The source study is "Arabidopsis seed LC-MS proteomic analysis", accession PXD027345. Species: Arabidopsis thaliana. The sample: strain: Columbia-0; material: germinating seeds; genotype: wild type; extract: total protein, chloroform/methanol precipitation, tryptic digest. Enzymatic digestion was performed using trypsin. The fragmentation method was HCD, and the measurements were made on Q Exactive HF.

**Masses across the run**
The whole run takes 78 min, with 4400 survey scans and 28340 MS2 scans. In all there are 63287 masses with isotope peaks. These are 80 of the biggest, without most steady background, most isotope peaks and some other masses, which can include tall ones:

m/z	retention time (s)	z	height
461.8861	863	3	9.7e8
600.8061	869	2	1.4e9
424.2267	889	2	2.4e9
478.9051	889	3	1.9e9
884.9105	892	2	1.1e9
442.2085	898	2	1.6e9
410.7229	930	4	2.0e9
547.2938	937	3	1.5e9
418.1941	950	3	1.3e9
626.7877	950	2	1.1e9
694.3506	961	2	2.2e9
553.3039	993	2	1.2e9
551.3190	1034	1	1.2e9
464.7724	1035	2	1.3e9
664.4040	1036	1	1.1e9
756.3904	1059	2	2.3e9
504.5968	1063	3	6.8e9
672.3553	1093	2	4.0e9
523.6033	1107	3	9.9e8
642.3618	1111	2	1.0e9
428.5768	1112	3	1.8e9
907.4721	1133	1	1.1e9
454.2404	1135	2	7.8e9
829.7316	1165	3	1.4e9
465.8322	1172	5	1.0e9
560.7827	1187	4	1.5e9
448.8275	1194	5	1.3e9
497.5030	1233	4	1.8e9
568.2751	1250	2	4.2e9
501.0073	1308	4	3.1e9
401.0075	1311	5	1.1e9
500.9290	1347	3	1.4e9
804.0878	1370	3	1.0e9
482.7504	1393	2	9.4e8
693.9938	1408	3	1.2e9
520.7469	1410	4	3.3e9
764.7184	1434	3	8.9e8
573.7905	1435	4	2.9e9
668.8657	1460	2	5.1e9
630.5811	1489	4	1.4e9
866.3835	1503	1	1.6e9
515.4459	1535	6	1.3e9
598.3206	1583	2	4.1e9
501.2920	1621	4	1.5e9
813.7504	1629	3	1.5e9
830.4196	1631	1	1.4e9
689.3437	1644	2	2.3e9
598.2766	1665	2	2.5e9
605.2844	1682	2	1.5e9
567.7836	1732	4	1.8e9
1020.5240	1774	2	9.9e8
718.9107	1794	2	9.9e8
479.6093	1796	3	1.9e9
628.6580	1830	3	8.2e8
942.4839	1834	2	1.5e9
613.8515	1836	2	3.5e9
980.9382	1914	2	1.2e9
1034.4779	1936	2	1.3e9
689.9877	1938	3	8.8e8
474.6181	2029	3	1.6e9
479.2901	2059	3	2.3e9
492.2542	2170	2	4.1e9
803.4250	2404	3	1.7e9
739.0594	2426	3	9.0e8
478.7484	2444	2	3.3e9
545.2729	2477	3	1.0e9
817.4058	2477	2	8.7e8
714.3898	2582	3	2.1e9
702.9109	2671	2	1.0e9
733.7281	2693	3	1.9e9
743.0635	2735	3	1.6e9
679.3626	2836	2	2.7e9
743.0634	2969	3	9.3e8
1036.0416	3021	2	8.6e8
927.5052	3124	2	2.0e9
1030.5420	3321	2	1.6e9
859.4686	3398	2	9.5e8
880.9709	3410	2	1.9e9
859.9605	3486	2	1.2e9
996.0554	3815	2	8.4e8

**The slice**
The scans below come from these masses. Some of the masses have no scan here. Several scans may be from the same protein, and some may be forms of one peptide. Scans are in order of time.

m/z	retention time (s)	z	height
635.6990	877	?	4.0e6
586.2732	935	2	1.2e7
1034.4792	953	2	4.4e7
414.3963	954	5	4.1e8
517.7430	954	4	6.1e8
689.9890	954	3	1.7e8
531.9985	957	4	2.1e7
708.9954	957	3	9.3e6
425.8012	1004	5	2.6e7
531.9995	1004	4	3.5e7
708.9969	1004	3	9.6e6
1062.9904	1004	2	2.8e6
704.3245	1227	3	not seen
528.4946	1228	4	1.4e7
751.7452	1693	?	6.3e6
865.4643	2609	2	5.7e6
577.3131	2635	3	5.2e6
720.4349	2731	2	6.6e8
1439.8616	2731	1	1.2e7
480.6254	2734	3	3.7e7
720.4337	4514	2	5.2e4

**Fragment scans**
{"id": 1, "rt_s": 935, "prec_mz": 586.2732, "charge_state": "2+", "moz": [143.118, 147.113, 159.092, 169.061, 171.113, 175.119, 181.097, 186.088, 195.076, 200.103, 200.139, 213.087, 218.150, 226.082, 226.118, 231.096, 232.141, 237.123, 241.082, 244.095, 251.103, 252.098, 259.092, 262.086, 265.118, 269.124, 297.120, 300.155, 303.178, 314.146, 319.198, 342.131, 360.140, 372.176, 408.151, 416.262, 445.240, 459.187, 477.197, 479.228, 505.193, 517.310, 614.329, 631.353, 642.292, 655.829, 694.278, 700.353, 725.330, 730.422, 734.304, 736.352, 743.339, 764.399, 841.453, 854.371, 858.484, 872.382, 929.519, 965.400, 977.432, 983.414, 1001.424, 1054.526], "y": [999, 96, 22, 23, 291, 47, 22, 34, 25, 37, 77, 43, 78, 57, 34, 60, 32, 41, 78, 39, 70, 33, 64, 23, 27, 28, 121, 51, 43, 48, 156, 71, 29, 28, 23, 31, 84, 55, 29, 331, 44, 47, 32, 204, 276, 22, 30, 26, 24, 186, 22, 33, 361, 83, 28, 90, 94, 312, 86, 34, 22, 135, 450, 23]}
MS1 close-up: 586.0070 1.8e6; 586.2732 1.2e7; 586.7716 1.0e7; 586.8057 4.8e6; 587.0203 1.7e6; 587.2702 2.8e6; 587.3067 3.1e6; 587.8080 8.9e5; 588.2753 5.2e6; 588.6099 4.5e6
Call: GIEETYC(cam)TAK
Posterior probability: 99%
From: 12S seed storage protein CRD (CRD, Q9ZWA9)
Ions assigned:
m/z 147.113: y1
m/z 218.150: y2
m/z 319.198: y3
m/z 479.228: y4
m/z 642.292: y5
m/z 743.339: y6
m/z 372.176: y6++
m/z 872.382: y7
m/z 1001.424: y8
m/z 171.113: b2
m/z 300.155: b3
m/z 200.139: y2-H2O
m/z 725.330: y6-H2O
m/z 854.371: y7-H2O
m/z 983.414: y8-H2O
m/z 143.118: a2
m/z 213.087: int(ET-H2O)
m/z 231.096: int(ET)
m/z 237.123: int(TY-CO)
m/z 241.082: int(EE-H2O)
m/z 259.092: int(EE)
m/z 262.086: int(C(cam)T)
m/z 265.118: int(TY)
m/z 342.131: int(EET-H2O)
m/z 360.140: int(EET)

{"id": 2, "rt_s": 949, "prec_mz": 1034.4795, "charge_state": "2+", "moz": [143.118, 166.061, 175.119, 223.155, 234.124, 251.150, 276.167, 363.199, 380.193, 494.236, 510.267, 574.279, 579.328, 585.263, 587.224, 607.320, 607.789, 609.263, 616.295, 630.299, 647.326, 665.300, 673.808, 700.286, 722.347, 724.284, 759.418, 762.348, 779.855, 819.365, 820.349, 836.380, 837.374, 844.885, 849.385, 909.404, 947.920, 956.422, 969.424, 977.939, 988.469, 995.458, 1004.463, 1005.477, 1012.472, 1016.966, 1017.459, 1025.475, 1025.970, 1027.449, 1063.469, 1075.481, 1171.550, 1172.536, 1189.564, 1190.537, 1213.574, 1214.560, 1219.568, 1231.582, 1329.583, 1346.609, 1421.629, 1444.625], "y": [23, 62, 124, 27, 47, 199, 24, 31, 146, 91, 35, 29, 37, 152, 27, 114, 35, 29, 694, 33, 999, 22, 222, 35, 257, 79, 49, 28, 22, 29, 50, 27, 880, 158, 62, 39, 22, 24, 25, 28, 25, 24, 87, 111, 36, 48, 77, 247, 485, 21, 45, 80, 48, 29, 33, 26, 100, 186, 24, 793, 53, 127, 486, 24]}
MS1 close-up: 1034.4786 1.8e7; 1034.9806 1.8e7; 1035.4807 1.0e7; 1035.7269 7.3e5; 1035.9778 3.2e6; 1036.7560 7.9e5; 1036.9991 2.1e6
Call: IHENIDDPERSDHFSTR
Posterior probability: 99%
From: 12S seed storage protein CRD (CRD, Q9ZWA9)
Ions assigned:
m/z 175.119: y1
m/z 276.167: y2
m/z 363.199: y3
m/z 510.267: y4
m/z 647.326: y5
m/z 762.348: y6
m/z 849.385: y7
m/z 1231.582: y10
m/z 616.295: y10++
m/z 1346.609: y11
m/z 673.808: y11++
m/z 844.885: y14++
m/z 909.404: y15++
m/z 977.939: y16++
m/z 251.150: b2
m/z 380.193: b3
m/z 494.236: b4
m/z 607.320: b5
m/z 722.347: b6
m/z 837.374: b7
m/z 1063.469: b9
m/z 1219.568: b10
m/z 1421.629: b12
m/z 779.855: b13++
m/z 630.299: y5-NH3
m/z 988.469: y8-NH3
m/z 1213.574: y10-H2O
m/z 1214.560: y10-NH3
m/z 1329.583: y11-NH3
m/z 665.300: y11-NH3++
m/z 836.380: y14-NH3++
m/z 969.424: y16-NH3++
m/z 819.365: b7-H2O
m/z 820.349: b7-NH3
m/z 223.155: a2
m/z 579.328: a5
m/z 1025.475: precursor-H2O++
m/z 1025.970: precursor-NH3++
m/z 585.263: int(PERSD)

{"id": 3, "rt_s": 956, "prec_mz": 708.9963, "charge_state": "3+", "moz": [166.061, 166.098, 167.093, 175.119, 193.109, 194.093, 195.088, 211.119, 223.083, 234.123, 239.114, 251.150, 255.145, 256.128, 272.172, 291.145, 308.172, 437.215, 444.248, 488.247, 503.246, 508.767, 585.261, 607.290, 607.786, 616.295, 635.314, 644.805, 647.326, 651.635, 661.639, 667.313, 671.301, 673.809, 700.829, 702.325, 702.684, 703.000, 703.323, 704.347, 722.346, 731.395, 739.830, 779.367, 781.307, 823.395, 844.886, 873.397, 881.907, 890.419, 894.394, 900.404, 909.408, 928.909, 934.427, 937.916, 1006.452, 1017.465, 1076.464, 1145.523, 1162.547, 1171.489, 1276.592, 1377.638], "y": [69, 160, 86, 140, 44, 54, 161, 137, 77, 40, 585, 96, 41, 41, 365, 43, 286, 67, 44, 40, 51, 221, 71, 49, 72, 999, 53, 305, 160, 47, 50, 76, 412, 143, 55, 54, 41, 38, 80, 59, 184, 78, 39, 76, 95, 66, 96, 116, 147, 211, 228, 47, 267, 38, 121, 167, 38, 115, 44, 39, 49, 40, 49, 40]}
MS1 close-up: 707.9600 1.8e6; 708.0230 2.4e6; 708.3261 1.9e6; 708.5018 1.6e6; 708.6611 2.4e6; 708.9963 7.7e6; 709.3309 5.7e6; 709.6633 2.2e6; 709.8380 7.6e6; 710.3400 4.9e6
Compared with scan 2, this peptide measures about 57.02 Da heavier. The peaks in common include scan 2's y1, y5, y10++, y11++, y14++ and y15++. Moved by the same mass: scan 2's b2 to 308.172, b3 to 437.215, b6 to 779.367, b7 to 894.394, b10 to 1276.592.
Call: IH(cam)ENIDDPERSDHFSTR
Posterior probability: 65%
From: 12S seed storage protein CRD (CRD, Q9ZWA9), if the peptide is right
Ions assigned:
m/z 175.119: y1
m/z 647.326: y5
m/z 503.246: y8++
m/z 616.295: y10++
m/z 673.809: y11++
m/z 844.886: y14++
m/z 909.408: y15++
m/z 1006.452: y16++
m/z 671.301: y16+++
m/z 308.172: b2
m/z 437.215: b3
m/z 779.367: b6
m/z 894.394: b7
m/z 1276.592: b10
m/z 739.830: b12++
m/z 607.290: y10-H2O++
m/z 607.786: y10-NH3++
m/z 900.404: y15-H2O++
m/z 703.323: precursor-NH3+++
m/z 585.261: int(PERSD)

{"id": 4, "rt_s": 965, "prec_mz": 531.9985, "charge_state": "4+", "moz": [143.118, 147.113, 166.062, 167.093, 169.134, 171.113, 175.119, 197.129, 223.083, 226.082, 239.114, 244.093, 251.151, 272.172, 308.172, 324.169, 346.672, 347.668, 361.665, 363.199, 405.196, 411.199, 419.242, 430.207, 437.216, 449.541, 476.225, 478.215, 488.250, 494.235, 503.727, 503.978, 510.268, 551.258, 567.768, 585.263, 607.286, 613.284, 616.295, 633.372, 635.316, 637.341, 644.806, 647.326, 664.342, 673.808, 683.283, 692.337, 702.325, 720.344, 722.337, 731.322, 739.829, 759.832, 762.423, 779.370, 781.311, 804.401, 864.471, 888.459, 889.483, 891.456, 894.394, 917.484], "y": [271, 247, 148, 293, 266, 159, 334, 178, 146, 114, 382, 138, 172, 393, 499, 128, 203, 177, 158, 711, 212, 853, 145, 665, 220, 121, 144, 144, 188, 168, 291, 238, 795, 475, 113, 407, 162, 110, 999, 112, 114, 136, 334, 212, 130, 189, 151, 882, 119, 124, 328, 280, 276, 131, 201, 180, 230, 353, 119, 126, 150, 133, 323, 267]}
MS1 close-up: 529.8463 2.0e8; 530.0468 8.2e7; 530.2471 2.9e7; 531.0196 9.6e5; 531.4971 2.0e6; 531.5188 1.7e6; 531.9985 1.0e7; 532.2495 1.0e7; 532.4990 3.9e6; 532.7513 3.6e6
Relative to scan 2, the neutral mass is about 57.02 Da heavier. The peaks in common include scan 2's y1, y3, y4, y5, y10++ and y11++. Moved by the same mass: scan 2's b2 to 308.172, b3 to 437.216, b4 to 551.258, b5 to 664.342, b6 to 779.370.
Call: IH(cam)ENIDDPERSDHFSTR
Posterior probability: 60%
Not ruled out: (cam)-IHENIDDPERSDHFSTR 25%
From: 12S seed storage protein CRD (CRD, Q9ZWA9)
Ions assigned under the best match:
m/z 175.119: y1
m/z 363.199: y3
m/z 510.268: y4
m/z 647.326: y5
m/z 324.169: y5++
m/z 567.768: y9++
m/z 616.295: y10++
m/z 411.199: y10+++
m/z 673.808: y11++
m/z 449.541: y11+++
m/z 731.322: y12++
m/z 503.727: y16++++
m/z 308.172: b2
m/z 437.216: b3
m/z 551.258: b4
m/z 664.342: b5
m/z 779.370: b6
m/z 894.394: b7
m/z 739.829: b12++
m/z 607.286: y10-H2O++
m/z 226.082: int(EN-H2O)
m/z 244.093: int(EN)
m/z 585.263: int(PERSD)
m/z 503.978: y16++++ isotope

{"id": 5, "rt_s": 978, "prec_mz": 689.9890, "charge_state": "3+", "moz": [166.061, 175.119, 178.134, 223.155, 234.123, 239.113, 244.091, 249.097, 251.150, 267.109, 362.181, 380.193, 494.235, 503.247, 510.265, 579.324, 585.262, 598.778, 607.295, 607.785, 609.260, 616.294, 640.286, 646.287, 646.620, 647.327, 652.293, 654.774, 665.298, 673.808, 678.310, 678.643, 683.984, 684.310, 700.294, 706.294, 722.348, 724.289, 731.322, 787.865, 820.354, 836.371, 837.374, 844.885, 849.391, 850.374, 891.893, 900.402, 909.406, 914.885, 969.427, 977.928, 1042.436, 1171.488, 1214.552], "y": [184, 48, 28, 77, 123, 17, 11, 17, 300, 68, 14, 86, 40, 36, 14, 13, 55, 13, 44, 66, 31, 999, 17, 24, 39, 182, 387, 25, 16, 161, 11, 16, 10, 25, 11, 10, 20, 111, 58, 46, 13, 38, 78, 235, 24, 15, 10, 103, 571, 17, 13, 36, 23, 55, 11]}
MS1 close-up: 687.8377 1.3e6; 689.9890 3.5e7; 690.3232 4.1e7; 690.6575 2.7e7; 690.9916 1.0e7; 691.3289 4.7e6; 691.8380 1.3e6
The same neutral mass as scan 2, at another charge and at about the same time. Shared peaks include that scan's y4, y5, y7, y10++, y11++, y14++, y15++ and y16++.
Call: IHENIDDPERSDHFSTR
Posterior probability: 99%
From: 12S seed storage protein CRD (CRD, Q9ZWA9)
Ions assigned:
m/z 175.119: y1
m/z 510.265: y4
m/z 647.327: y5
m/z 849.391: y7
m/z 503.247: y8++
m/z 616.294: y10++
m/z 673.808: y11++
m/z 731.322: y12++
m/z 787.865: y13++
m/z 844.885: y14++
m/z 909.406: y15++
m/z 977.928: y16++
m/z 652.293: y16+++
m/z 251.150: b2
m/z 380.193: b3
m/z 494.235: b4
m/z 722.348: b6
m/z 837.374: b7
m/z 1214.552: y10-NH3
m/z 607.295: y10-H2O++
m/z 607.785: y10-NH3++
m/z 665.298: y11-NH3++
m/z 836.371: y14-NH3++
m/z 900.402: y15-H2O++
m/z 969.427: y16-NH3++
m/z 362.181: b3-H2O
m/z 820.354: b7-NH3
m/z 223.155: a2
m/z 683.984: precursor-H2O+++
m/z 684.310: precursor-NH3+++
m/z 239.113: int(HE-CO)
m/z 244.091: int(EN)
m/z 249.097: int(HE-H2O)
m/z 267.109: int(HE)
m/z 585.262: int(PERSD)

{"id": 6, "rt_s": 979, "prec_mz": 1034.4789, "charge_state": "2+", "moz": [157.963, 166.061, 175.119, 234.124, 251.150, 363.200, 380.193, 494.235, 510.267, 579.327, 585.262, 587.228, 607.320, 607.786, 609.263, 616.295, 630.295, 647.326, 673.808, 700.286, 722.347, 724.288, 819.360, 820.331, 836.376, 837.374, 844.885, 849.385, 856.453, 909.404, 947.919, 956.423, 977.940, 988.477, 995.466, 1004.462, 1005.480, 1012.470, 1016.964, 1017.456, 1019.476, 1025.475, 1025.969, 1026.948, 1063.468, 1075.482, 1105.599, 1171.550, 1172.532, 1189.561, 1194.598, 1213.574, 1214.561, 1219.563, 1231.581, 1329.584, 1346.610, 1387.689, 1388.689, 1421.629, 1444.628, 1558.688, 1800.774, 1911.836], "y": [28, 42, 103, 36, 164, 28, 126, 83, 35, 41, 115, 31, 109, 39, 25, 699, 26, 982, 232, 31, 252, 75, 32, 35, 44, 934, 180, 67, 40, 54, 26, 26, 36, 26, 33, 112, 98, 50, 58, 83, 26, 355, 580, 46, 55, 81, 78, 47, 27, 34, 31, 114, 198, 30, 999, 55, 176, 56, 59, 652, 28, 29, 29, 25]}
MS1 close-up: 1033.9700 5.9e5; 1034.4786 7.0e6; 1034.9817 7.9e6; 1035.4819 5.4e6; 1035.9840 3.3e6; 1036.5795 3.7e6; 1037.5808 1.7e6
Same precursor as scan 2. Recurring here: that scan's y7, y10, y10++, y11, y11++, y14++, y15++ and y16++.
Call: IHENIDDPERSDHFSTR
Posterior probability: 99%
From: 12S seed storage protein CRD (CRD, Q9ZWA9)
Ions assigned:
m/z 175.119: y1
m/z 363.200: y3
m/z 510.267: y4
m/z 647.326: y5
m/z 849.385: y7
m/z 1005.480: y8
m/z 1231.581: y10
m/z 616.295: y10++
m/z 1346.610: y11
m/z 673.808: y11++
m/z 844.885: y14++
m/z 909.404: y15++
m/z 977.940: y16++
m/z 251.150: b2
m/z 380.193: b3
m/z 494.235: b4
m/z 607.320: b5
m/z 722.347: b6
m/z 837.374: b7
m/z 1063.468: b9
m/z 1219.563: b10
m/z 1421.629: b12
m/z 1558.688: b13
m/z 630.295: y5-NH3
m/z 1213.574: y10-H2O
m/z 1214.561: y10-NH3
m/z 607.786: y10-NH3++
m/z 1329.584: y11-NH3
m/z 836.376: y14-NH3++
m/z 1800.774: y15-NH3
m/z 819.360: b7-H2O
m/z 579.327: a5
m/z 1025.475: precursor-H2O++
m/z 1025.969: precursor-NH3++
m/z 585.262: int(PERSD)

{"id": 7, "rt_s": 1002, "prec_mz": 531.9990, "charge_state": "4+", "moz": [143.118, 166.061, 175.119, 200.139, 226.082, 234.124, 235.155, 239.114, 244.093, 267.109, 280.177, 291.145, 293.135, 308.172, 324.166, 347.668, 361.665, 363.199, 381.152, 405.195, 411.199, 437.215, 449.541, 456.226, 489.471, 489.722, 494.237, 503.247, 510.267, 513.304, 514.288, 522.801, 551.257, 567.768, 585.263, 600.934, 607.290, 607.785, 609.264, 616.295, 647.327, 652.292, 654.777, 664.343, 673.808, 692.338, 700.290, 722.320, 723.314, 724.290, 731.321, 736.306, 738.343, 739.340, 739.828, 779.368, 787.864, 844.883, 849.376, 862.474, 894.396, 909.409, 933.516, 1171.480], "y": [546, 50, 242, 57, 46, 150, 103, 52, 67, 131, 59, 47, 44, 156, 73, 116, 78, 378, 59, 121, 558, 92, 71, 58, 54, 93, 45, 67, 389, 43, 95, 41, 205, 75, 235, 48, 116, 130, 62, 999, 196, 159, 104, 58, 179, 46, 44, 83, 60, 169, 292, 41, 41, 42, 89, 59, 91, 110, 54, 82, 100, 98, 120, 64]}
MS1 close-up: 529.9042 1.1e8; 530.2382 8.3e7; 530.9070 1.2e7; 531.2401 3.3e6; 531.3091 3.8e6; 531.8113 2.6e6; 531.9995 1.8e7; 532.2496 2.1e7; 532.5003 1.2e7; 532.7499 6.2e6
Compared with scan 5, this peptide measures about 57.02 Da heavier. The peaks in common include scan 5's y5, y8++, y10++, y11++, y12++, y13++, y14++ and y15++. Moved by the same mass: that scan's b2 to 308.172, b3 to 437.215, b4 to 551.257, b6 to 779.368, b7 to 894.396.
Call: IH(cam)ENIDDPERSDHFSTR
Posterior probability: 75%
Not ruled out: (cam)-IHENIDDPERSDHFSTR 15%
From: 12S seed storage protein CRD (CRD, Q9ZWA9)
Ions assigned under the best match:
m/z 175.119: y1
m/z 363.199: y3
m/z 510.267: y4
m/z 647.327: y5
m/z 324.166: y5++
m/z 503.247: y8++
m/z 567.768: y9++
m/z 616.295: y10++
m/z 411.199: y10+++
m/z 673.808: y11++
m/z 449.541: y11+++
m/z 731.321: y12++
m/z 787.864: y13++
m/z 844.883: y14++
m/z 909.409: y15++
m/z 308.172: b2
m/z 437.215: b3
m/z 551.257: b4
m/z 664.343: b5
m/z 779.368: b6
m/z 894.396: b7
m/z 739.828: b12++
m/z 494.237: y8-H2O++
m/z 607.290: y10-H2O++
m/z 607.785: y10-NH3++
m/z 722.320: y12-H2O++
m/z 280.177: a2
m/z 226.082: int(EN-H2O)
m/z 244.093: int(EN)
m/z 585.263: int(PERSD)

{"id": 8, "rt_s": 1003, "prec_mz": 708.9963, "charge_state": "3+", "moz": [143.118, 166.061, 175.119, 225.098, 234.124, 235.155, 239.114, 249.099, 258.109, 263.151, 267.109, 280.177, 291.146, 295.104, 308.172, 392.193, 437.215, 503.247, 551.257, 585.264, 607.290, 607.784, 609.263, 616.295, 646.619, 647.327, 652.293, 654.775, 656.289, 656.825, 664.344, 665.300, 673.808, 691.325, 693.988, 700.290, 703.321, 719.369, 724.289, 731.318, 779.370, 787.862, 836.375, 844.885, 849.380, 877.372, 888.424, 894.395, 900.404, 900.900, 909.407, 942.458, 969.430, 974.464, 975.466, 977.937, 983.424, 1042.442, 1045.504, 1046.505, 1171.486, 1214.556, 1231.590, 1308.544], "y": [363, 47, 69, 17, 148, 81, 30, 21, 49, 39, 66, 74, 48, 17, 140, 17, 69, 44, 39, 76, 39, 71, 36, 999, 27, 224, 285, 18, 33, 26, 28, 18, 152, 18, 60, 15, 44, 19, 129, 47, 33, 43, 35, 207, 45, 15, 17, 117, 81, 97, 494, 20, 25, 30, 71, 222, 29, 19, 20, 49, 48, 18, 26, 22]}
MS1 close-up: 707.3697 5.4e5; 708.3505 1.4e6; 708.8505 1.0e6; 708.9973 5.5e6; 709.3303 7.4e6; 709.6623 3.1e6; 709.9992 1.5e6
Compared with scan 5, the neutral mass is about 57.02 Da heavier. Shared peaks include that scan's y10++, y11++, y12++, y13++, y14++, y15++, y16++ and y16+++. Moved by the same mass: that scan's b2 to 308.172, b3 to 437.215, b4 to 551.257, b6 to 779.370, b7 to 894.395.
Call: (cam)-IHENIDDPERSDHFSTR
Posterior probability: 55%
Not ruled out: IH(cam)ENIDDPERSDHFSTR 25%
From: 12S seed storage protein CRD (CRD, Q9ZWA9), if the peptide is right
Ions assigned under the best match:
m/z 175.119: y1
m/z 647.327: y5
m/z 849.380: y7
m/z 503.247: y8++
m/z 1231.590: y10
m/z 616.295: y10++
m/z 673.808: y11++
m/z 731.318: y12++
m/z 787.862: y13++
m/z 844.885: y14++
m/z 909.407: y15++
m/z 977.937: y16++
m/z 652.293: y16+++
m/z 308.172: b2
m/z 437.215: b3
m/z 551.257: b4
m/z 664.344: b5
m/z 779.370: b6
m/z 894.395: b7
m/z 1214.556: y10-NH3
m/z 607.290: y10-H2O++
m/z 607.784: y10-NH3++
m/z 665.300: y11-NH3++
m/z 836.375: y14-NH3++
m/z 900.404: y15-H2O++
m/z 900.900: y15-NH3++
m/z 969.430: y16-NH3++
m/z 877.372: b7-NH3
m/z 143.118: a1
m/z 280.177: a2
m/z 703.321: precursor-NH3+++
m/z 239.114: int(HE-CO)
m/z 249.099: int(HE-H2O)
m/z 267.109: int(HE)
m/z 585.264: int(PERSD)

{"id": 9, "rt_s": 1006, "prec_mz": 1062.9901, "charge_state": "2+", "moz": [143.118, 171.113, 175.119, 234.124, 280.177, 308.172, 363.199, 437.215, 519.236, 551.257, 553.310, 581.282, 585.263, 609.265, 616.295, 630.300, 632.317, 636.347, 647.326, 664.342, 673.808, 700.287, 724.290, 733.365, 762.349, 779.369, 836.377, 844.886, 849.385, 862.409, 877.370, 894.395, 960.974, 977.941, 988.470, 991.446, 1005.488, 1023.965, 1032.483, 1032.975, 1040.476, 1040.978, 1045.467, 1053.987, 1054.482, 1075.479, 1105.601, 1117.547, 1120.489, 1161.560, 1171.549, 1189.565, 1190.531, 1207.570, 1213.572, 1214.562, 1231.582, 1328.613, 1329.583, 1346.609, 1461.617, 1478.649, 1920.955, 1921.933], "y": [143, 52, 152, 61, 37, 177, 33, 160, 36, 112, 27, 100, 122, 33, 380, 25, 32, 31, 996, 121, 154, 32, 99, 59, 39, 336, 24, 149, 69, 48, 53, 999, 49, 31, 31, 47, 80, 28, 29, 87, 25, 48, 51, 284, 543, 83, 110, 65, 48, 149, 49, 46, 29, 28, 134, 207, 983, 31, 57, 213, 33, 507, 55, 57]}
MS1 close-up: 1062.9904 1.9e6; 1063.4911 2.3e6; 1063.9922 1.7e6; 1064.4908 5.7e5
Against scan 5, this peptide measures about 57.02 Da heavier. The peaks in common include that scan's y1, y5, y7, y10++, y11++, y14++ and y16++. Moved by the same mass: that scan's b2 to 308.172, b3 to 437.215, b4 to 551.257, b6 to 779.369, b7 to 894.395.
Call: (cam)-IHENIDDPERSDHFSTR
Posterior probability: 90%
From: 12S seed storage protein CRD (CRD, Q9ZWA9)
Ions assigned:
m/z 175.119: y1
m/z 363.199: y3
m/z 647.326: y5
m/z 762.349: y6
m/z 849.385: y7
m/z 1005.488: y8
m/z 1231.582: y10
m/z 616.295: y10++
m/z 1346.609: y11
m/z 673.808: y11++
m/z 844.886: y14++
m/z 977.941: y16++
m/z 171.113: b1
m/z 308.172: b2
m/z 437.215: b3
m/z 551.257: b4
m/z 664.342: b5
m/z 779.369: b6
m/z 894.395: b7
m/z 991.446: b8
m/z 1120.489: b9
m/z 1478.649: b12
m/z 630.300: y5-NH3
m/z 1213.572: y10-H2O
m/z 1214.562: y10-NH3
m/z 1329.583: y11-NH3
m/z 836.377: y14-NH3++
m/z 877.370: b7-NH3
m/z 143.118: a1
m/z 280.177: a2
m/z 636.347: a5
m/z 1053.987: precursor-H2O++
m/z 1054.482: precursor-NH3++
m/z 585.263: int(PERSD)

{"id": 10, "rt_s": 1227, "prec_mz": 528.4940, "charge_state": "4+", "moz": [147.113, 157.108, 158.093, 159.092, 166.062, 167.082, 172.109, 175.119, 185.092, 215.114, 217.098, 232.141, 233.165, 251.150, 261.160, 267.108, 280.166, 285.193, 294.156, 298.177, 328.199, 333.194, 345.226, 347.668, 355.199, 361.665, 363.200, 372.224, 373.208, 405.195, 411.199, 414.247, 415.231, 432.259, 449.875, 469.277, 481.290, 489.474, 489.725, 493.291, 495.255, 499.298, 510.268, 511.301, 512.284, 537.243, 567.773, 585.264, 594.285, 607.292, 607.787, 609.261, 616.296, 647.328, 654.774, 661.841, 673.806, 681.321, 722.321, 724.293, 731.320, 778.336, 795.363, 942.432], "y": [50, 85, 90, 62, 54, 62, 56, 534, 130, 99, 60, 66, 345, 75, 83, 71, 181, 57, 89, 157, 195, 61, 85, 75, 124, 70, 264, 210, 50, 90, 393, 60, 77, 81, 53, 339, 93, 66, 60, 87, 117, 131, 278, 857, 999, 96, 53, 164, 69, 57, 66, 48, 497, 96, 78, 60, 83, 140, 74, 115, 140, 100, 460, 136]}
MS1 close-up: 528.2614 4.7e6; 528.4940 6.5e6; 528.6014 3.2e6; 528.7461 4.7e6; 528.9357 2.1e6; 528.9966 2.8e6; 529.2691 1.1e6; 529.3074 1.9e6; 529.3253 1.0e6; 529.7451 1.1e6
Compared with scan 9, the neutral mass is about 14.02 Da lighter. Shared peaks include that scan's y1, y3, y5, y10++ and y11++. Moved by the same mass: that scan's b2 to 294.156, b4 to 537.243.
Call: (carb)-IHENIDDPERSDHFSTR
Posterior probability: 85%
From: 12S seed storage protein CRD (CRD, Q9ZWA9)
Ions assigned:
m/z 175.119: y1
m/z 363.200: y3
m/z 510.268: y4
m/z 647.328: y5
m/z 567.773: y9++
m/z 616.296: y10++
m/z 411.199: y10+++
m/z 673.806: y11++
m/z 731.320: y12++
m/z 489.474: y16++++
m/z 294.156: b2
m/z 537.243: b4
m/z 157.108: y1-H2O
m/z 158.093: y1-NH3
m/z 607.292: y10-H2O++
m/z 607.787: y10-NH3++
m/z 722.321: y12-H2O++
m/z 585.264: int(PERSD)
m/z 489.725: y16++++ isotope

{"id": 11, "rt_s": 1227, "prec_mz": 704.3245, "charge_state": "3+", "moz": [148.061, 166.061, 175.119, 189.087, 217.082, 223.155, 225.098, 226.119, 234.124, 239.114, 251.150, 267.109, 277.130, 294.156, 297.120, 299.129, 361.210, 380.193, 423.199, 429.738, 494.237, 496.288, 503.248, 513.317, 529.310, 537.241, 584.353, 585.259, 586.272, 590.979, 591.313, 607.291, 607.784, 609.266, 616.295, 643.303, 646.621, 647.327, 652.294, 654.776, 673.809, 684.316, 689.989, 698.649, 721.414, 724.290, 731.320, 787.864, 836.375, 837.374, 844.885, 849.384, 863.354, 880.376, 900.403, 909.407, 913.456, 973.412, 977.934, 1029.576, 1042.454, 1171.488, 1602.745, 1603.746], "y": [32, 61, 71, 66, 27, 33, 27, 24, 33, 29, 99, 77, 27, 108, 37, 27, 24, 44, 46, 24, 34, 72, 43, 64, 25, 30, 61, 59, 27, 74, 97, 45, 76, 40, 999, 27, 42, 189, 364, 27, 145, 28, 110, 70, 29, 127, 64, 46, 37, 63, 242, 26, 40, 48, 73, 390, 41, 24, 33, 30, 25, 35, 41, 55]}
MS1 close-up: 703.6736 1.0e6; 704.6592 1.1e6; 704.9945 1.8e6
The same neutral mass as scan 10, in a different charge state and at about the same time. The peaks in common include scan 10's b2, b4, y1, y5, y10++, y11++ and y12++.
Call: (carb)-IHENIDDPERSDHFSTR
Posterior probability: 80%
From: 12S seed storage protein CRD (CRD, Q9ZWA9), if the peptide is right
Ions assigned:
m/z 175.119: y1
m/z 647.327: y5
m/z 849.384: y7
m/z 503.248: y8++
m/z 616.295: y10++
m/z 673.809: y11++
m/z 731.320: y12++
m/z 787.864: y13++
m/z 844.885: y14++
m/z 909.407: y15++
m/z 977.934: y16++
m/z 652.294: y16+++
m/z 294.156: b2
m/z 423.199: b3
m/z 537.241: b4
m/z 880.376: b7
m/z 494.237: y8-H2O++
m/z 607.291: y10-H2O++
m/z 607.784: y10-NH3++
m/z 836.375: y14-NH3++
m/z 900.403: y15-H2O++
m/z 863.354: b7-NH3
m/z 698.649: precursor-NH3+++
m/z 189.087: int(ST)
m/z 239.114: int(HE-CO)
m/z 267.109: int(HE)

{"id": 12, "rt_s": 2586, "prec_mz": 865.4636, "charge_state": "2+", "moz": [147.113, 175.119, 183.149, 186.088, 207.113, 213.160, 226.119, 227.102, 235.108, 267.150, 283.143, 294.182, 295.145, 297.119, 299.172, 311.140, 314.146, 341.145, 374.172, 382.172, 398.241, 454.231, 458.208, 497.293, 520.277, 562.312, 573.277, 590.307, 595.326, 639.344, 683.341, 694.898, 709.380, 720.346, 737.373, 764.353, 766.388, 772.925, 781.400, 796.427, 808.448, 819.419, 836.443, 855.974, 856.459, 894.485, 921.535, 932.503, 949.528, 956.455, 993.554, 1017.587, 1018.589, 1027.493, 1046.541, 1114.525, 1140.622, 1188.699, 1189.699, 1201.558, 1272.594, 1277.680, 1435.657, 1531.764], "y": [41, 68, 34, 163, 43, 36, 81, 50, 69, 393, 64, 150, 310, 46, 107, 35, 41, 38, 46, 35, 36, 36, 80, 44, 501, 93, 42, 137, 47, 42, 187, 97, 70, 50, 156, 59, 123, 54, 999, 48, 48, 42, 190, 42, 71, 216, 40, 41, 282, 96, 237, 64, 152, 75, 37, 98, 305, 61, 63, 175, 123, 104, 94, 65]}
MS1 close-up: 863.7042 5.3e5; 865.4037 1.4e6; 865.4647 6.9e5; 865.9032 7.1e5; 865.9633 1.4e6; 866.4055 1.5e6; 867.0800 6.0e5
Call: ANGPLHFVIPPPREW
Posterior probability: 90%
From: 12S seed storage protein CRD (CRD, Q9ZWA9)
Ions assigned:
m/z 781.400: y6
m/z 894.485: y7
m/z 993.554: y8
m/z 1140.622: y9
m/z 1277.680: y10
m/z 639.344: y10++
m/z 772.925: y13++
m/z 186.088: b2
m/z 590.307: b6
m/z 737.373: b7
m/z 836.443: b8
m/z 949.528: b9
m/z 573.277: b6-NH3
m/z 720.346: b7-NH3
m/z 819.419: b8-NH3
m/z 932.503: b9-NH3
m/z 562.312: a6
m/z 709.380: a7
m/z 808.448: a8
m/z 921.535: a9
m/z 856.459: precursor-H2O++
m/z 213.160: int(VI)

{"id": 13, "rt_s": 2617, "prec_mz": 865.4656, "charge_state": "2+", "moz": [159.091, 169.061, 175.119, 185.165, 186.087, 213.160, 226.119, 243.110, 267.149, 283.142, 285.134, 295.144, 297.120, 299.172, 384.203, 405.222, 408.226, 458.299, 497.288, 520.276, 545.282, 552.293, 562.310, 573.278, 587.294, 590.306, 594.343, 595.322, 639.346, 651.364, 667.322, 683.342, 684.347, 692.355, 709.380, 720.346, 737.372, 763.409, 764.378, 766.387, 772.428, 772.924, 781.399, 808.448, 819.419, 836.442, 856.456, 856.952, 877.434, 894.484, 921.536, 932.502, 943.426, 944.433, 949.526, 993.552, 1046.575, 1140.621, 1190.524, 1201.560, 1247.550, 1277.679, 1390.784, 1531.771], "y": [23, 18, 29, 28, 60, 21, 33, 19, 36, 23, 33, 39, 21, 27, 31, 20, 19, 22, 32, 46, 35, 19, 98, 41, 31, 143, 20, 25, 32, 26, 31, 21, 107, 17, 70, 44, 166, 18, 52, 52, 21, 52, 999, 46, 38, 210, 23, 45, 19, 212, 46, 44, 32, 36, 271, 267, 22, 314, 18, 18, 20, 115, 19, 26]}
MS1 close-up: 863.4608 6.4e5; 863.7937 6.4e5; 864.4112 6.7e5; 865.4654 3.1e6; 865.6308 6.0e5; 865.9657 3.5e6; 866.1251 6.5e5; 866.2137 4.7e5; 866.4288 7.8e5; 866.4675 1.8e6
The same precursor as scan 12. Recurring here: scan 12's b9, y6, y7, y8, y9, y10, y10++ and y13++.
Call: ANGPLHFVIPPPREW
Posterior probability: 98%
From: 12S seed storage protein CRD (CRD, Q9ZWA9)
Ions assigned:
m/z 587.294: y4
m/z 684.347: y5
m/z 781.399: y6
m/z 894.484: y7
m/z 993.552: y8
m/z 1140.621: y9
m/z 1277.679: y10
m/z 639.346: y10++
m/z 772.924: y13++
m/z 186.087: b2
m/z 243.110: b3
m/z 590.306: b6
m/z 737.372: b7
m/z 836.442: b8
m/z 949.526: b9
m/z 1046.575: b10
m/z 667.322: y5-NH3
m/z 764.378: y6-NH3
m/z 169.061: b2-NH3
m/z 573.278: b6-NH3
m/z 720.346: b7-NH3
m/z 819.419: b8-NH3
m/z 932.502: b9-NH3
m/z 562.310: a6
m/z 709.380: a7
m/z 808.448: a8
m/z 921.536: a9
m/z 856.456: precursor-H2O++
m/z 856.952: precursor-NH3++
m/z 185.165: int(VI-CO)
m/z 213.160: int(VI)
m/z 285.134: int(HF)
m/z 384.203: int(HFV)
m/z 405.222: int(GPLH)
m/z 497.288: int(LHFV)
m/z 594.343: int(PLHFV)
m/z 159.091: immonium W

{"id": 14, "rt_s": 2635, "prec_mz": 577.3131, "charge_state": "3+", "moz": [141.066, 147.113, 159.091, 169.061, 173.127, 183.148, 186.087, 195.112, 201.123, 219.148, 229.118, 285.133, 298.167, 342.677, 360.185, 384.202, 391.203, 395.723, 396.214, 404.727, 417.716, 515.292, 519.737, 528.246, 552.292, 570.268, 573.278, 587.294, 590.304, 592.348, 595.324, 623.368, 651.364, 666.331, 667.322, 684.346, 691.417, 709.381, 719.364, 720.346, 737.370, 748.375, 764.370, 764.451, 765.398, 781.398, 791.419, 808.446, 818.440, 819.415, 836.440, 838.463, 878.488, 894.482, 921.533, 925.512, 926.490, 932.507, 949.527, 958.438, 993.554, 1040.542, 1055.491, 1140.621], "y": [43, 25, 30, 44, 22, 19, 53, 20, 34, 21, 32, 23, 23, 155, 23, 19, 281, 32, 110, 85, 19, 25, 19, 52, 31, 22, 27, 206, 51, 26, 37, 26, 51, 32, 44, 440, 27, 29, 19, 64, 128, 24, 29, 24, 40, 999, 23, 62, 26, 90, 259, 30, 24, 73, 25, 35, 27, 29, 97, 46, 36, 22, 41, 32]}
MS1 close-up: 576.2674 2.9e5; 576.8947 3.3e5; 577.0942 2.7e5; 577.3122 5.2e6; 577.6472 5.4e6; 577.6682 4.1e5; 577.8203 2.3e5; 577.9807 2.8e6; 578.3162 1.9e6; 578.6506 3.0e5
Same neutral mass as scan 13, in a different charge state and at about the same time. Recurring here: that scan's b8, b9, y4, y5, y6, y7, y8 and y9.
Call: ANGPLHFVIPPPREW
Posterior probability: 98%
From: 12S seed storage protein CRD (CRD, Q9ZWA9)
Ions assigned:
m/z 587.294: y4
m/z 684.346: y5
m/z 342.677: y5++
m/z 781.398: y6
m/z 391.203: y6++
m/z 894.482: y7
m/z 993.554: y8
m/z 1140.621: y9
m/z 186.087: b2
m/z 590.304: b6
m/z 737.370: b7
m/z 836.440: b8
m/z 949.527: b9
m/z 570.268: y4-NH3
m/z 666.331: y5-H2O
m/z 667.322: y5-NH3
m/z 764.370: y6-NH3
m/z 169.061: b2-NH3
m/z 573.278: b6-NH3
m/z 719.364: b7-H2O
m/z 720.346: b7-NH3
m/z 360.185: b7-H2O++
m/z 819.415: b8-NH3
m/z 709.381: a7
m/z 808.446: a8
m/z 921.533: a9
m/z 195.112: int(PP)
m/z 285.133: int(HF)
m/z 384.202: int(HFV)
m/z 159.091: immonium W

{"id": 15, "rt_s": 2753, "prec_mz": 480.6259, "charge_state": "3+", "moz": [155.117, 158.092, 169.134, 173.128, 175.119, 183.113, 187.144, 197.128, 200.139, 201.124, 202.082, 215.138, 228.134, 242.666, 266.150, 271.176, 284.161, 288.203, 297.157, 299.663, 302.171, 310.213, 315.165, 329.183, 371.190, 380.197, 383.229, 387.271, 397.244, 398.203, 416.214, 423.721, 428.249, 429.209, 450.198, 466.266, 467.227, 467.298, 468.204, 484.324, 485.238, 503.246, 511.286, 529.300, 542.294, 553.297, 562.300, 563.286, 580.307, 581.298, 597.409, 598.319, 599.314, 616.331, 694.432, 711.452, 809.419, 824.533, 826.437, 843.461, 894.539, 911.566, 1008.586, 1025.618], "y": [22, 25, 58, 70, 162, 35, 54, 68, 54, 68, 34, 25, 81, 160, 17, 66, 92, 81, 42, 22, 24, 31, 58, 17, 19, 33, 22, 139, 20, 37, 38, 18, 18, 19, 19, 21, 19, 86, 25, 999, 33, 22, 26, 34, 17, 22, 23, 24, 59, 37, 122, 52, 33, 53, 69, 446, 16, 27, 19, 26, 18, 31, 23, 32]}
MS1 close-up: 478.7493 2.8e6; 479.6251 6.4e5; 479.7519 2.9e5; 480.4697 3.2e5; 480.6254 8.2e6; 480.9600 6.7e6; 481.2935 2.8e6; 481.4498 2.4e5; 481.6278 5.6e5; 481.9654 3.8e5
Call: ISTLNSLNLPVLR
Posterior probability: 99%
From: 12S seed storage protein CRD (CRD, Q9ZWA9)
Ions assigned:
m/z 175.119: y1
m/z 288.203: y2
m/z 387.271: y3
m/z 484.324: y4
m/z 242.666: y4++
m/z 597.409: y5
m/z 711.452: y6
m/z 824.533: y7
m/z 911.566: y8
m/z 1025.618: y9
m/z 201.124: b2
m/z 302.171: b3
m/z 529.300: b5
m/z 616.331: b6
m/z 843.461: b8
m/z 158.092: y1-NH3
m/z 271.176: y2-NH3
m/z 467.298: y4-NH3
m/z 694.432: y6-NH3
m/z 894.539: y8-NH3
m/z 1008.586: y9-NH3
m/z 183.113: b2-H2O
m/z 284.161: b3-H2O
m/z 397.244: b4-H2O
m/z 511.286: b5-H2O
m/z 598.319: b6-H2O
m/z 826.437: b8-NH3
m/z 173.128: a2
m/z 169.134: int(PV-CO)
m/z 187.144: int(TL-CO)
m/z 197.128: int(PV)
m/z 200.139: int(LN-CO)
m/z 202.082: int(NS)
m/z 215.138: int(TL)
m/z 228.134: int(LN)
m/z 297.157: int(LNS-H2O)
m/z 310.213: int(LPV)
m/z 315.165: int(LNS)
m/z 329.183: int(TLN)
m/z 416.214: int(STLN)
m/z 428.249: int(LNSL)
m/z 429.209: int(NSLN)

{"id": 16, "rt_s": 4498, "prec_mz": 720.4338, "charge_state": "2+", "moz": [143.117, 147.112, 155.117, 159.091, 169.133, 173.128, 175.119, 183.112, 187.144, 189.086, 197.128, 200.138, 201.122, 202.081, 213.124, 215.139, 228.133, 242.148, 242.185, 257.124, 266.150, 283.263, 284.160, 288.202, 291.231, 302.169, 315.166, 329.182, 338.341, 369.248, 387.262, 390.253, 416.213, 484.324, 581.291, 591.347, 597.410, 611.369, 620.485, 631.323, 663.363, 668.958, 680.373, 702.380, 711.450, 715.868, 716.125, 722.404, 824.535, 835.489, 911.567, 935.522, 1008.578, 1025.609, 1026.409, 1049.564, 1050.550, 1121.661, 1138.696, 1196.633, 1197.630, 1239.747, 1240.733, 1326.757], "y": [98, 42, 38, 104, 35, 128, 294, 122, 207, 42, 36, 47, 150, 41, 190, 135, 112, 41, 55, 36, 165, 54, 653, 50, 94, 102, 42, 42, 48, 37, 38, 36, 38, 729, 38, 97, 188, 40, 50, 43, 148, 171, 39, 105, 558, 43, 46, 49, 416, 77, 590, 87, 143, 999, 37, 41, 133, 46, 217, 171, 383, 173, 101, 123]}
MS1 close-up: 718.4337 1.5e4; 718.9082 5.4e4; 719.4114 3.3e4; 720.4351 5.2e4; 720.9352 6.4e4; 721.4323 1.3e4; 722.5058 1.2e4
The same neutral mass as scan 15, at another charge, but 29 min later. The peaks in common include that scan's y1, y2, y4, y5, y6, y7, y8 and y9.
Call: ISTLNSLNLPVLR
Posterior probability: 99%
From: 12S seed storage protein CRD (CRD, Q9ZWA9)
Ions assigned:
m/z 175.119: y1
m/z 288.202: y2
m/z 484.324: y4
m/z 597.410: y5
m/z 711.450: y6
m/z 824.535: y7
m/z 911.567: y8
m/z 1025.609: y9
m/z 1138.696: y10
m/z 1239.747: y11
m/z 1326.757: y12
m/z 201.122: b2
m/z 302.169: b3
m/z 1008.578: y9-NH3
m/z 1121.661: y10-NH3
m/z 611.369: y11-H2O++
m/z 183.112: b2-H2O
m/z 284.160: b3-H2O
m/z 173.128: a2
m/z 169.133: int(PV-CO)
m/z 187.144: int(TL-CO)
m/z 189.086: int(ST)
m/z 197.128: int(PV)
m/z 200.138: int(LN-CO)
m/z 202.081: int(NS)
m/z 215.139: int(TL)
m/z 228.133: int(LN)
m/z 315.166: int(LNS)
m/z 329.182: int(TLN)
m/z 416.213: int(STLN)

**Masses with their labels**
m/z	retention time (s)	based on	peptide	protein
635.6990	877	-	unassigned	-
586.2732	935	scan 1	GIEETYC(cam)TAK	CRD
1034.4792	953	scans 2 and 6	IHENIDDPERSDHFSTR	CRD
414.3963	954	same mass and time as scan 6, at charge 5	IHENIDDPERSDHFSTR	CRD
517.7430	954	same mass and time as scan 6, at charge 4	IHENIDDPERSDHFSTR	CRD
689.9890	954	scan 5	IHENIDDPERSDHFSTR	CRD
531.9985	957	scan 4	IH(cam)ENIDDPERSDHFSTR (site uncertain)	CRD
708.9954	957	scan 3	IH(cam)ENIDDPERSDHFSTR (uncertain)	CRD, if the peptide is right
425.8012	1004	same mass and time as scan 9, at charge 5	(cam)-IHENIDDPERSDHFSTR	CRD
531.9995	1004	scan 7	IH(cam)ENIDDPERSDHFSTR (site uncertain)	CRD
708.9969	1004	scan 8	(cam)-IHENIDDPERSDHFSTR (uncertain)	CRD, if the peptide is right
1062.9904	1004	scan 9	(cam)-IHENIDDPERSDHFSTR	CRD
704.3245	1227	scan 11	(carb)-IHENIDDPERSDHFSTR (uncertain)	CRD, if the peptide is right
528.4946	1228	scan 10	(carb)-IHENIDDPERSDHFSTR	CRD
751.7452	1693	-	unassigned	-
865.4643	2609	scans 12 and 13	ANGPLHFVIPPPREW	CRD
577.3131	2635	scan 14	ANGPLHFVIPPPREW	CRD
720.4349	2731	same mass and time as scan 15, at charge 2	ISTLNSLNLPVLR	CRD
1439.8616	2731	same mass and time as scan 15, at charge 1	ISTLNSLNLPVLR	CRD
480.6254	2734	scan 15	ISTLNSLNLPVLR	CRD
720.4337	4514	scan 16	ISTLNSLNLPVLR	CRD

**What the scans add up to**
- Scans 1, 2, 4, 5, 6, 7, 9, 10, 12, 13, 14, 15 and 16: 4 peptides of 12S seed storage protein CRD (CRD, Q9ZWA9). These scans cover residues 249-263, 271-297 and 301-313 of its 451 residues. Scans 3, 8 and 11 may belong here too.